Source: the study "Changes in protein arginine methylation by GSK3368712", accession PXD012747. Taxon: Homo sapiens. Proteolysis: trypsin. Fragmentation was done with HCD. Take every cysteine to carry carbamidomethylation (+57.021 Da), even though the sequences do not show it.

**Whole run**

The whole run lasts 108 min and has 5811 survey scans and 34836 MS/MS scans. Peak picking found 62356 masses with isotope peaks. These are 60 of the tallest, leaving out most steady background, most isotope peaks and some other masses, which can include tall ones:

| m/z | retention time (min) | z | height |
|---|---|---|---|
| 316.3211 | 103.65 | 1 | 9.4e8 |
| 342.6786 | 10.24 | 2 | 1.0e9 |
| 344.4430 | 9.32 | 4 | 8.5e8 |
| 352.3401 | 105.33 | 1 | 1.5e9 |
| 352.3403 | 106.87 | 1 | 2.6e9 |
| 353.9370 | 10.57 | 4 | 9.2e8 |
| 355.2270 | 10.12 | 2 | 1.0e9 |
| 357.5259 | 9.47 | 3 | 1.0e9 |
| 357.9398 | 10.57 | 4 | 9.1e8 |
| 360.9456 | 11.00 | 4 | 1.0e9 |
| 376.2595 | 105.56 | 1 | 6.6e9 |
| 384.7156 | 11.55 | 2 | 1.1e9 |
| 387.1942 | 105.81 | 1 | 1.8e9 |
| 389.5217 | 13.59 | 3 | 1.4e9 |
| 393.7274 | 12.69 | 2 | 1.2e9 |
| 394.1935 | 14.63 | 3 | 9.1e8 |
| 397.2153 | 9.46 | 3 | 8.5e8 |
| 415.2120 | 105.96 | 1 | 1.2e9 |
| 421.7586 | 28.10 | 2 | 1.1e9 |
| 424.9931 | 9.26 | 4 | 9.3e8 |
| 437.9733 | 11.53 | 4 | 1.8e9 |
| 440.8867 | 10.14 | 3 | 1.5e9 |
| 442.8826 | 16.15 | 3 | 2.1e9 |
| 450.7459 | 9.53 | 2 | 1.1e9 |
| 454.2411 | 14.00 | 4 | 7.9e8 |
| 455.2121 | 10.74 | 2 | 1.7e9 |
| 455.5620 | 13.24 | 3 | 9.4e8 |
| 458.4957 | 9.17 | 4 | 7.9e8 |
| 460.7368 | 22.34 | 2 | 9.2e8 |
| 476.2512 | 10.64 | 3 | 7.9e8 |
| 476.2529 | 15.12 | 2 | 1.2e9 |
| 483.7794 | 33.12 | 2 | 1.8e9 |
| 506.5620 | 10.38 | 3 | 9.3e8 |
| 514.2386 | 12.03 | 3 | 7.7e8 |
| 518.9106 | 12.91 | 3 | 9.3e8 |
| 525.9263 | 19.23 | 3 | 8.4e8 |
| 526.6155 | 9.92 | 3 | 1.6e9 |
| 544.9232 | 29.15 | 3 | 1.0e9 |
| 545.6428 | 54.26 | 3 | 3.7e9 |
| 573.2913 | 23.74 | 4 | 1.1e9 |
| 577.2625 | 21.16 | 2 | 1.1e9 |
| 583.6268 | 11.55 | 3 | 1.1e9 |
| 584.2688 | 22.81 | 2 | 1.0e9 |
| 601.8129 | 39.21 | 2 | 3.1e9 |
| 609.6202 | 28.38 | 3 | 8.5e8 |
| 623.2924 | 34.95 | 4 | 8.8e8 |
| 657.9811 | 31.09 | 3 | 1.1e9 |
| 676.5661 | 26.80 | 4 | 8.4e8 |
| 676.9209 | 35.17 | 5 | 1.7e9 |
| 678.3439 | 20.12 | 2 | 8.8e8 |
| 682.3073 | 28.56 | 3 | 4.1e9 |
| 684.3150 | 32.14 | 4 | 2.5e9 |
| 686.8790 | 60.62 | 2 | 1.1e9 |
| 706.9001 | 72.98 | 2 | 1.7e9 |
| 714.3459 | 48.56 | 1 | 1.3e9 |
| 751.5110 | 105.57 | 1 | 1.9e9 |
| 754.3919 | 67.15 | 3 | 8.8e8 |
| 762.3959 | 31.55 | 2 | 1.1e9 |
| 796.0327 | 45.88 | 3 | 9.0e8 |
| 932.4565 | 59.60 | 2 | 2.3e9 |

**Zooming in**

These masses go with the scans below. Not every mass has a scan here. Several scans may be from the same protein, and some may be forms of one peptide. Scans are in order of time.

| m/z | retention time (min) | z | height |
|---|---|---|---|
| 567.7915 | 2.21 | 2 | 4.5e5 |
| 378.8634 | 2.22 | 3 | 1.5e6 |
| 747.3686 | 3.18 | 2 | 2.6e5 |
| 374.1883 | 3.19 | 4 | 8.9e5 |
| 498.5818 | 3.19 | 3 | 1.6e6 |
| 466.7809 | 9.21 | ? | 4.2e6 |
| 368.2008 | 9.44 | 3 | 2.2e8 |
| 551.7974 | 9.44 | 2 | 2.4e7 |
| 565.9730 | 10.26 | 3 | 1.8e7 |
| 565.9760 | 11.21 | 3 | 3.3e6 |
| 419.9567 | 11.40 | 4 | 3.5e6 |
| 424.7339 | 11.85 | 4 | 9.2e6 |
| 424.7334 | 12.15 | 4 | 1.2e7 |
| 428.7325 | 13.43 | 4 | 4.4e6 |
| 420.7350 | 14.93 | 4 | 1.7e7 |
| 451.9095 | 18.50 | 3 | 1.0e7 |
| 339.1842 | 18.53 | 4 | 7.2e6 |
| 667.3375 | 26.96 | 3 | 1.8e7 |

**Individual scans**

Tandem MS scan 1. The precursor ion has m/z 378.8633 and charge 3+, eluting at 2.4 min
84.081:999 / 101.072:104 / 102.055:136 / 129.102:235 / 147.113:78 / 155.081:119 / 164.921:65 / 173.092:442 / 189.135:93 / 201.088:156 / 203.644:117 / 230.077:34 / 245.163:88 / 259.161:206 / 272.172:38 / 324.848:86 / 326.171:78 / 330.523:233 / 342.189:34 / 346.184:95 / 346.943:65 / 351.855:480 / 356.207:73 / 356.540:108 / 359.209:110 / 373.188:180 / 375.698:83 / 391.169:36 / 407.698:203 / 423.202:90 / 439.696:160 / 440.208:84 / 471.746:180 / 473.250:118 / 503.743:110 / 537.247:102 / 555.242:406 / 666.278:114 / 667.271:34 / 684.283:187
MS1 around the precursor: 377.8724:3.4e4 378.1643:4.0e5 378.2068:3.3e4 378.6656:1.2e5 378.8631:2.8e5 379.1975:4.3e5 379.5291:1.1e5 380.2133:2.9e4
ID: KKPPM[Oxidation]NSM[Oxidation]R[Methyl]
Match probability: 99%
Ion assignments: 84.081 -> imm K-NH3, 129.102 -> b2++, 407.698 -> y7-CH4SO++, 684.283 -> y5, 373.188 -> precursor-NH3+++, 471.746 -> y8-CH4SO++, 439.696 -> y7++, 473.250 -> y4-CH4SO, 503.743 -> y8++, 537.247 -> y4, 189.135 -> y1, 423.202 -> y3, 272.172 -> y2-CH4SO, 391.169 -> y6++

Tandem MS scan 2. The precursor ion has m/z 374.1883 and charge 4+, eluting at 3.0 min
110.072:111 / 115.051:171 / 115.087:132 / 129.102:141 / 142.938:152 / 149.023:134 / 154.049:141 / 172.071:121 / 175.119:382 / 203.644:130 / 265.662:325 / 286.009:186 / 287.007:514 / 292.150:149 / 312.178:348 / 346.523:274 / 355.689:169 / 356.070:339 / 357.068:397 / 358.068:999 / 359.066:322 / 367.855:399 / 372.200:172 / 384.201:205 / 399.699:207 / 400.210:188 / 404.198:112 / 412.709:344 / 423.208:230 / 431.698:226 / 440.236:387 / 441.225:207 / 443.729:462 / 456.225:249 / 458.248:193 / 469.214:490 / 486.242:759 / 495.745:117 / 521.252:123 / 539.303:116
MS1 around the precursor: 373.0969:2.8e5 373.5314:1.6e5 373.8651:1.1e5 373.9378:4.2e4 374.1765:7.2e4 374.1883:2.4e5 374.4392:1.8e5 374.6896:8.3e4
ID: GSR[Methyl]GNPSGGGNVQHR
Match probability: 99%
Ion assignments: 486.242 -> b5, 469.214 -> b5-NH3, 440.236 -> y3, 175.119 -> y1, 312.178 -> y2, 412.709 -> y8++, 456.225 -> y9++, 423.208 -> y3-NH3, 384.201 -> y7++, 458.248 -> a5, 372.200 -> b4, 115.051 -> internal GG, 355.689 -> y6++, 292.150 -> b6++, 172.071 -> internal GN, 495.745 -> y10-H2O++, 539.303 -> y4, 404.198 -> y8-NH3++, 110.072 -> imm H

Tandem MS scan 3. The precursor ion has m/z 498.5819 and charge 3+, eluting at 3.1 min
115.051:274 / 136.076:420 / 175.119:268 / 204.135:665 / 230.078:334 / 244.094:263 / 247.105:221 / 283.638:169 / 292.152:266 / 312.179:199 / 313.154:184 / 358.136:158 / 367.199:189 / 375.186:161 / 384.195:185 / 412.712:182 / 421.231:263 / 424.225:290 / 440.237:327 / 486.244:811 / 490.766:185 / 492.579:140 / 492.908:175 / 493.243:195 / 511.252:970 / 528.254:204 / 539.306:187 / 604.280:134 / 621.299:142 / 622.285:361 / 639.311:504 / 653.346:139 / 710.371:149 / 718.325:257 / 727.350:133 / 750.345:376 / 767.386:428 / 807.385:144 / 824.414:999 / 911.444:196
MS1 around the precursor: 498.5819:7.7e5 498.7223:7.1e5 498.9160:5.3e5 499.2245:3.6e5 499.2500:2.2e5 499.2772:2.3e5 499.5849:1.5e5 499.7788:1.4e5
The same neutral mass as scan 2, at another charge and at about the same time. Shared peaks include that scan's b5, b6++, y1, y2, y3, y4, y7++ and y8++.
ID: GSR[Methyl]GNPSGGGNVQHR
Match probability: 99%
Ion assignments: 824.414 -> y8, 486.244 -> b5, 767.386 -> y7, 440.237 -> y3, 175.119 -> y1, 292.152 -> b6++, 312.179 -> y2, 911.444 -> y9, 493.243 -> precursor-NH3+++ isotope, 539.306 -> y4, 384.195 -> y7++, 412.712 -> y8++, 492.908 -> precursor-NH3+++, 283.638 -> b6-NH3++, 710.371 -> y6, 807.385 -> y8-NH3, 492.579 -> precursor-H2O+++, 653.346 -> y5, 727.350 -> b8
Probable second peptide in the scan: GGDQQSGYGK [z=2] - 115.051 -> b2, 204.135 -> y2, 230.078 -> b3, 358.136 -> b4, 367.199 -> y3, 511.252 -> y5, 639.311 -> y6

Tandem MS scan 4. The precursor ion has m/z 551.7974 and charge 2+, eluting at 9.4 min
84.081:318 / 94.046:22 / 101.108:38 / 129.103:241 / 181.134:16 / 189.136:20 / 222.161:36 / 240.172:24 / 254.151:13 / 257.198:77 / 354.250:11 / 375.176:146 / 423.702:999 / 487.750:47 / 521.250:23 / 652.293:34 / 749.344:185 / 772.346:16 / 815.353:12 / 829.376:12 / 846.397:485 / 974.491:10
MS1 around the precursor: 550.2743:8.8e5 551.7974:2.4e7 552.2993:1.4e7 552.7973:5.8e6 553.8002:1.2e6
Relative to scan 1, the neutral mass is about 31.99 Da lighter. The peaks in common include that scan's y1. Moved by the same mass, divided by the ion's charge: that scan's y5 to 652.293, y6++ to 375.176, y7++ to 423.702, y8++ to 487.750.
ID: KKPPMNSMR[Methyl]
Match probability: 99%
Ion assignments: 423.702 -> y7++, 846.397 -> y7, 84.081 -> imm K-NH3, 749.344 -> y6, 375.176 -> y6++, 257.198 -> b2, 487.750 -> y8++, 101.108 -> a1, 652.293 -> y5, 240.172 -> b2-NH3, 521.250 -> y4, 189.136 -> y1, 829.376 -> y7-NH3, 354.250 -> b3, 974.491 -> y8

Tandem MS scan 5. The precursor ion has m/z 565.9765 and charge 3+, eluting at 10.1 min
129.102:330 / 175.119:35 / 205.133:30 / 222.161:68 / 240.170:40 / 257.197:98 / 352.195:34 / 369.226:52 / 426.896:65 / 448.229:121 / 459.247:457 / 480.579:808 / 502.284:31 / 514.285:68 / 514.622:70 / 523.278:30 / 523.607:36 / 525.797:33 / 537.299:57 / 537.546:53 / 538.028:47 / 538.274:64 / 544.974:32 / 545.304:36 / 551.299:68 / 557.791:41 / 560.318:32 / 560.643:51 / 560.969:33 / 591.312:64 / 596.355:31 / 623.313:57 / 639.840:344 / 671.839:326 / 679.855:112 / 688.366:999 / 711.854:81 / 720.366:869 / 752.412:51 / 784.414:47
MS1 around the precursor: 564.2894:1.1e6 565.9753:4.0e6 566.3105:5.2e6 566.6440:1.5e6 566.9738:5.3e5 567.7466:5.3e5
Against scan 1, the neutral mass is about 561.34 Da heavier. Shared peaks include scan 1's b2++. Shifted by that mass, divided by the ion's charge: scan 1's y6++ to 671.839 (y12++ here), y7++ to 720.366 (y13++ here), y8++ to 784.414 (y14++ here).
ID: KKPPMNSM[Oxidation]R[Methyl]GGLPPR
Match probability: 90%
Runners-up: KKPPM[Oxidation]NSMR[Methyl]GGLPPR (5%)
The site of the modification is ambiguous.
Ion assignments, taking the likeliest candidate: 688.366 -> y13-CH4SO++, 720.366 -> y13++, 480.579 -> y13+++, 639.840 -> y12-CH4SO++, 129.102 -> b2++, 671.839 -> y12++, 448.229 -> y12+++, 257.197 -> b2, 711.854 -> y13-NH3++, 591.312 -> y11-CH4SO++, 623.313 -> y11++, 369.226 -> y3, 752.412 -> y14-CH4SO++, 784.414 -> y14++, 557.791 -> y10++, 240.170 -> b2-NH3, 175.119 -> y1, 352.195 -> y3-NH3, 525.797 -> y10-CH4SO++, 596.355 -> y6, 523.278 -> y14+++

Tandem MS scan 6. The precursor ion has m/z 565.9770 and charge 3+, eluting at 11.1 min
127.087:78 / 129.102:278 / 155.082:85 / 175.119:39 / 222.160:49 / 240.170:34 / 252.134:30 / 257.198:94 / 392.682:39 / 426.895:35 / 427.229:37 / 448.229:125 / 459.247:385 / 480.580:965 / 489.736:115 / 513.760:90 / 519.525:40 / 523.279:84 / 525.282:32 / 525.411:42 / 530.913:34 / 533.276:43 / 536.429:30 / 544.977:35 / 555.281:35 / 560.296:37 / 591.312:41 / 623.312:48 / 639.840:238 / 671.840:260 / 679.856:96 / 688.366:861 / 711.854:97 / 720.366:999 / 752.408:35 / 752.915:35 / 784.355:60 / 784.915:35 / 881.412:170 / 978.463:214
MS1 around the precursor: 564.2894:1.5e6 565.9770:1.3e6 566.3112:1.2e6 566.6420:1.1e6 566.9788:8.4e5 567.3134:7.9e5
ID: KKPPM[Oxidation]NSMR[Methyl]GGLPPR
Match probability: 45%
Runners-up: KKPPMNSM[Oxidation]R[Methyl]GGLPPR (40%)
The site of the modification is ambiguous.
Ion assignments, taking the likeliest candidate: 720.366 -> y13++, 480.580 -> y13+++, 688.366 -> y13-CH4SO++, 129.102 -> b2++, 671.840 -> y12++, 639.840 -> y12-CH4SO++, 448.229 -> y12+++, 711.854 -> y13-NH3++, 257.198 -> b2, 523.279 -> y14+++, 623.312 -> y11++, 591.312 -> y11-CH4SO++, 175.119 -> y1, 560.296 -> precursor-NH3+++, 240.170 -> b2-NH3
Probable second peptide in the scan: GPPPPPGDENR [z=2] - 155.082 -> b2, 252.134 -> b3, 784.355 -> y7, 881.412 -> y8, 978.463 -> y9

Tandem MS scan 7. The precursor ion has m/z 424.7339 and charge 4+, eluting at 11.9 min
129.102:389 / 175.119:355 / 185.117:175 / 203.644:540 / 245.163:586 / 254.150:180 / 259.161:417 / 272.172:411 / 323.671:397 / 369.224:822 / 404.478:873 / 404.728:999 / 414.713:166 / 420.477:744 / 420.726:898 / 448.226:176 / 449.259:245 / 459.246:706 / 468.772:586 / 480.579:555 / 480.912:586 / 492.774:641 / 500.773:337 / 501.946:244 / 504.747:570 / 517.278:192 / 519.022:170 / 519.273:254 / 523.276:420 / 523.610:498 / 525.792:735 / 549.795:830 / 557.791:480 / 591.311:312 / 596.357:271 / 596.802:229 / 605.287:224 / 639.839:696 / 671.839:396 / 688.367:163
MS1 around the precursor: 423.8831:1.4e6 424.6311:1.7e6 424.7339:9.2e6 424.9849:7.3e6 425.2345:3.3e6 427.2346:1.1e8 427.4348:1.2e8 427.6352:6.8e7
The same neutral mass as scan 5, in a different charge state, but 2 min later. A modification may sit on another residue here, which would move the fragments between the two sites. Recurring here: that scan's b2++, y1, y3, y6, y12++, y12+++, y13+++ and y14+++.
ID: KKPPM[Oxidation]NSMR[Methyl]GGLPPR
Match probability: 90%
Runners-up: KKPPMNSM[Oxidation]R[Methyl]GGLPPR (5%)
The site of the modification is ambiguous.
Ion assignments, taking the likeliest candidate: 420.726 -> precursor-NH3++++ isotope, 549.795 -> y10++, 369.224 -> y3, 420.477 -> precursor-NH3++++, 639.839 -> y12-CH4SO++, 492.774 -> y9++, 480.912 -> y13+++ isotope, 480.579 -> y13+++, 523.610 -> y14+++ isotope, 523.276 -> y14+++, 272.172 -> y2, 671.839 -> y12++, 129.102 -> b2++, 175.119 -> y1, 596.357 -> y6, 449.259 -> y8++, 448.226 -> y12+++, 185.117 -> y3++

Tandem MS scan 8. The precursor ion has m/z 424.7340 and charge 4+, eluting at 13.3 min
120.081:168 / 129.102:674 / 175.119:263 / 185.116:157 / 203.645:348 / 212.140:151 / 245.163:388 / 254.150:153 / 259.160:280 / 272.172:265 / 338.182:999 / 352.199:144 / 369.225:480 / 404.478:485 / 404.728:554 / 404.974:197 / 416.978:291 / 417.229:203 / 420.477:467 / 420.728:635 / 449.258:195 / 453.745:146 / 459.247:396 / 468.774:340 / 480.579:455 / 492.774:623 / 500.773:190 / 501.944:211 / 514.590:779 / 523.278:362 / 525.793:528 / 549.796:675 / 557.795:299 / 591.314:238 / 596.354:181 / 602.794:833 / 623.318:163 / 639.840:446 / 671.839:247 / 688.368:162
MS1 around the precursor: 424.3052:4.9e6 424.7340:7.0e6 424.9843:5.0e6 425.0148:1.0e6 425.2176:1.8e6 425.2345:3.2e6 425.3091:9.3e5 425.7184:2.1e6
Same precursor as scan 7. Recurring here: that scan's y3++, y6, y8++, y9++, y10++, y12++, y13+++ and y14+++.
ID: KKPPM[Oxidation]NSMR[Methyl]GGLPPR
Match probability: 95%
Ion assignments: 549.796 -> y10++, 129.102 -> b2++, 420.728 -> precursor-NH3++++ isotope, 492.774 -> y9++, 369.225 -> y3, 420.477 -> precursor-NH3++++, 480.579 -> y13+++, 639.840 -> y12-CH4SO++, 523.278 -> y14+++, 272.172 -> y2, 175.119 -> y1, 671.839 -> y12++, 591.314 -> y11-CH4SO++, 449.258 -> y8++, 596.354 -> y6, 623.318 -> y11++, 185.116 -> y3++, 352.199 -> y3-NH3

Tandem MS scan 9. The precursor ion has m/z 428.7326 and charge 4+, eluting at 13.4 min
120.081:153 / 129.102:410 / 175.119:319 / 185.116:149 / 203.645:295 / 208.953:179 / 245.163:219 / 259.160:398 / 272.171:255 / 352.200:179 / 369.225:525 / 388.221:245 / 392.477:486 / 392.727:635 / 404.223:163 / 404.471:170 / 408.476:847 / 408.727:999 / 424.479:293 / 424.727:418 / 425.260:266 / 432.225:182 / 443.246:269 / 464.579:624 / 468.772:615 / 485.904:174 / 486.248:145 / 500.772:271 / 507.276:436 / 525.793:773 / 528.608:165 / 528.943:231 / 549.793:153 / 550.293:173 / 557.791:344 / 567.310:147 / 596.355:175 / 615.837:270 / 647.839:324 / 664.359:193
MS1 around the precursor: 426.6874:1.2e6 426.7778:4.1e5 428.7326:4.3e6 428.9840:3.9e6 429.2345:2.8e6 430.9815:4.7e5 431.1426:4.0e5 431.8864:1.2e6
Compared with scan 5, this peptide measures about 15.99 Da heavier. The peaks in common include scan 5's b2++, y1, y3, y6 and y10++. Shifted by that mass, divided by the ion's charge: that scan's y13+++ to 485.904, y14+++ to 528.608.
ID: KKPPM[Oxidation]NSM[Oxidation]R[Methyl]GGLPPR
Match probability: 99%
Ion assignments: 525.793 -> y10-CH4SO++, 468.772 -> y9-CH4SO++, 369.225 -> y3, 424.727 -> precursor-NH3++++ isotope, 129.102 -> b2++, 557.791 -> y10++, 175.119 -> y1, 424.479 -> precursor-NH3++++, 500.772 -> y9++, 272.171 -> y2, 528.943 -> y14+++ isotope, 352.200 -> y3-NH3, 596.355 -> y6, 485.904 -> y13+++, 528.608 -> y14+++, 185.116 -> y3++

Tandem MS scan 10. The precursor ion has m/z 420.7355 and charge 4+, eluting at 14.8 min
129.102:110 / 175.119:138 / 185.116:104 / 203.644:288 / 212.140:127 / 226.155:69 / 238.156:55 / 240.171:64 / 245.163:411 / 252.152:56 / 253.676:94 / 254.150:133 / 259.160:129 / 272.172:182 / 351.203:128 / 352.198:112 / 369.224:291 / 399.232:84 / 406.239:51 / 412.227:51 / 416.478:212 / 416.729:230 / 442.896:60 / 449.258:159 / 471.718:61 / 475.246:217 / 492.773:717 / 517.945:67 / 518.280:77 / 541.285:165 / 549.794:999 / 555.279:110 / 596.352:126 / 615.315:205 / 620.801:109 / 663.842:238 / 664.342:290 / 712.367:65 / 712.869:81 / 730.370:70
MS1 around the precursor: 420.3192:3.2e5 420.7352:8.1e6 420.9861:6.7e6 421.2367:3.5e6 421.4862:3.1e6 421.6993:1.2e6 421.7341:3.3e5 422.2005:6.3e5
Relative to scan 7, this peptide measures about 15.99 Da lighter. Shared peaks include scan 7's y1, y2, y3, y3++, y6, y8++, y9++ and y10++. Shifted by that mass, divided by the ion's charge: scan 7's y12++ to 663.842, y12+++ to 442.896, y13+++ to 475.246, y14+++ to 517.945.
ID: KKPPMNSMR[Methyl]GGLPPR
Match probability: 99%
Ion assignments: 549.794 -> y10++, 492.773 -> y9++, 369.224 -> y3, 664.342 -> y12++ isotope, 663.842 -> y12++, 416.729 -> precursor-NH3++++ isotope, 475.246 -> y13+++, 416.478 -> precursor-NH3++++, 615.315 -> y11++, 272.172 -> y2, 541.285 -> y10-NH3++, 449.258 -> y8++, 175.119 -> y1, 596.352 -> y6, 352.198 -> y3-NH3, 129.102 -> b2++, 185.116 -> y3++, 712.869 -> y13++ isotope, 518.280 -> y14+++ isotope, 226.155 -> b4++, 517.945 -> y14+++, 712.367 -> y13++, 240.171 -> b2-NH3, 442.896 -> y12+++

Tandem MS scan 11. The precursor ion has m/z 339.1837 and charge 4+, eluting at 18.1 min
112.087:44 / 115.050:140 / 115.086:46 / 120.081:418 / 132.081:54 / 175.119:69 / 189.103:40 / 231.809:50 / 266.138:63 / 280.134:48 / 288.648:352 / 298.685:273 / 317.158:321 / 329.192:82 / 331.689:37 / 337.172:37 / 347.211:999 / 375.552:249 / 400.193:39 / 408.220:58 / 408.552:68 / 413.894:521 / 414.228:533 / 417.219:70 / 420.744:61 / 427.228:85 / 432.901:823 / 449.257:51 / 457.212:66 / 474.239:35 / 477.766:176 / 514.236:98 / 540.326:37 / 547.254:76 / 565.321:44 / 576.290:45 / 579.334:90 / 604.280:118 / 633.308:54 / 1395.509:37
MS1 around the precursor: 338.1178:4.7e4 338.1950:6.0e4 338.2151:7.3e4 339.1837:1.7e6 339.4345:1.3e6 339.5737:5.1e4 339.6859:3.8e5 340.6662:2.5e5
ID: GGDR[Methyl]GGFPPR[Methyl]GPR
Match probability: 90%
Ion assignments: 347.211 -> y6++, 432.901 -> y12+++, 414.228 -> y11+++ isotope, 413.894 -> y11+++, 120.081 -> imm F, 298.685 -> y5++, 375.552 -> y10+++, 477.766 -> y9++, 115.050 -> b2, 514.236 -> b6, 579.334 -> y5-NH3, 329.192 -> y3, 175.119 -> y1, 457.212 -> b5, 420.744 -> y7++, 449.257 -> y8++, 231.809 -> y6+++, 112.087 -> imm R-NH3, 400.193 -> b4

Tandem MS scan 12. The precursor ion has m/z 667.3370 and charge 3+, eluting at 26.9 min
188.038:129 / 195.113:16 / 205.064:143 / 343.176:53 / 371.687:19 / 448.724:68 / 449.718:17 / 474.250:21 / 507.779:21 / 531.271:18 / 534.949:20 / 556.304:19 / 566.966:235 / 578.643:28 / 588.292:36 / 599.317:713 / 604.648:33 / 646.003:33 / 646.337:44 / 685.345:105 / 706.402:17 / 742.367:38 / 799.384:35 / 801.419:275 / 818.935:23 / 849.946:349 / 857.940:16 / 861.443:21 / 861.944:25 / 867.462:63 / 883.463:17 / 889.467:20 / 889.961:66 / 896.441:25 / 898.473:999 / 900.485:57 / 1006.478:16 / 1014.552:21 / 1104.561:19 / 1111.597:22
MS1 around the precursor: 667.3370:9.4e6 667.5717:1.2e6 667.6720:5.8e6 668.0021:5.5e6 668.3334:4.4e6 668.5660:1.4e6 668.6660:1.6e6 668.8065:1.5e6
ID: GM[Oxidation]PPPLR[Methyl]GGPGGPGGPGGPMGR[Methyl]
Match probability: 30%
Ion assignments: 898.473 -> y20++, 599.317 -> y20+++, 849.946 -> y19++, 801.419 -> y18++, 566.966 -> y19+++, 205.064 -> b2, 685.345 -> y7, 448.724 -> y10++, 889.961 -> y20-NH3++, 343.176 -> y7++, 646.337 -> precursor-CH4SO+++ isotope, 742.367 -> y8, 588.292 -> y6, 799.384 -> y9, 646.003 -> precursor-CH4SO+++, 896.441 -> y10, 474.250 -> y4, 1104.561 -> b12, 371.687 -> y8++, 531.271 -> y5, 195.113 -> internal PP

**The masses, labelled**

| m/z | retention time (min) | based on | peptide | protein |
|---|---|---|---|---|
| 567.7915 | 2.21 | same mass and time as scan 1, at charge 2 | KKPPM[Oxidation]NSM[Oxidation]R[Methyl] | EWSR1 |
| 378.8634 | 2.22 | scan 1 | KKPPM[Oxidation]NSM[Oxidation]R[Methyl] | EWSR1 |
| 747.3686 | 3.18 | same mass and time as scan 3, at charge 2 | GSR[Methyl]GNPSGGGNVQHR | EWSR1 |
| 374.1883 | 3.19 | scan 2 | GSR[Methyl]GNPSGGGNVQHR | EWSR1 |
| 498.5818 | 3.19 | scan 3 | GSR[Methyl]GNPSGGGNVQHR | EWSR1 |
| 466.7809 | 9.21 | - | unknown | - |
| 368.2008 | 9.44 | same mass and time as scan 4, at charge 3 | KKPPMNSMR[Methyl] | EWSR1 |
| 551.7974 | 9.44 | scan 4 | KKPPMNSMR[Methyl] | EWSR1 |
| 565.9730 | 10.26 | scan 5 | KKPPMNSM[Oxidation]R[Methyl]GGLPPR (site uncertain) | EWSR1 |
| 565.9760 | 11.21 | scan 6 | KKPPM[Oxidation]NSMR[Methyl]GGLPPR (site uncertain) | EWSR1 |
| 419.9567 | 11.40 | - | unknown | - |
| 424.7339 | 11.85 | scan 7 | KKPPM[Oxidation]NSMR[Methyl]GGLPPR (site uncertain) | EWSR1 |
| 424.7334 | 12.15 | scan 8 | KKPPM[Oxidation]NSMR[Methyl]GGLPPR | EWSR1 |
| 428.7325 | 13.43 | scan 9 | KKPPM[Oxidation]NSM[Oxidation]R[Methyl]GGLPPR | EWSR1 |
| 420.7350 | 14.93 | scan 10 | KKPPMNSMR[Methyl]GGLPPR | EWSR1 |
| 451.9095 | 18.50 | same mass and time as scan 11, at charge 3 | GGDR[Methyl]GGFPPR[Methyl]GPR | EWSR1 |
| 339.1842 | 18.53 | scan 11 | GGDR[Methyl]GGFPPR[Methyl]GPR | EWSR1 |
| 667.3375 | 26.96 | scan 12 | GM[Oxidation]PPPLR[Methyl]GGPGGPGGPGGPMGR[Methyl] (only a guess) | EWSR1, if the peptide is right |

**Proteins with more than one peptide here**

- Scans 1, 2, 3, 4, 5, 6, 7, 8, 9, 10 and 11: 4 peptides of RNA-binding protein EWS (EWSR1, Q01844). These scans cover residues 447-461 and 491-518 of its 656 residues. Scan 12 may belong here too.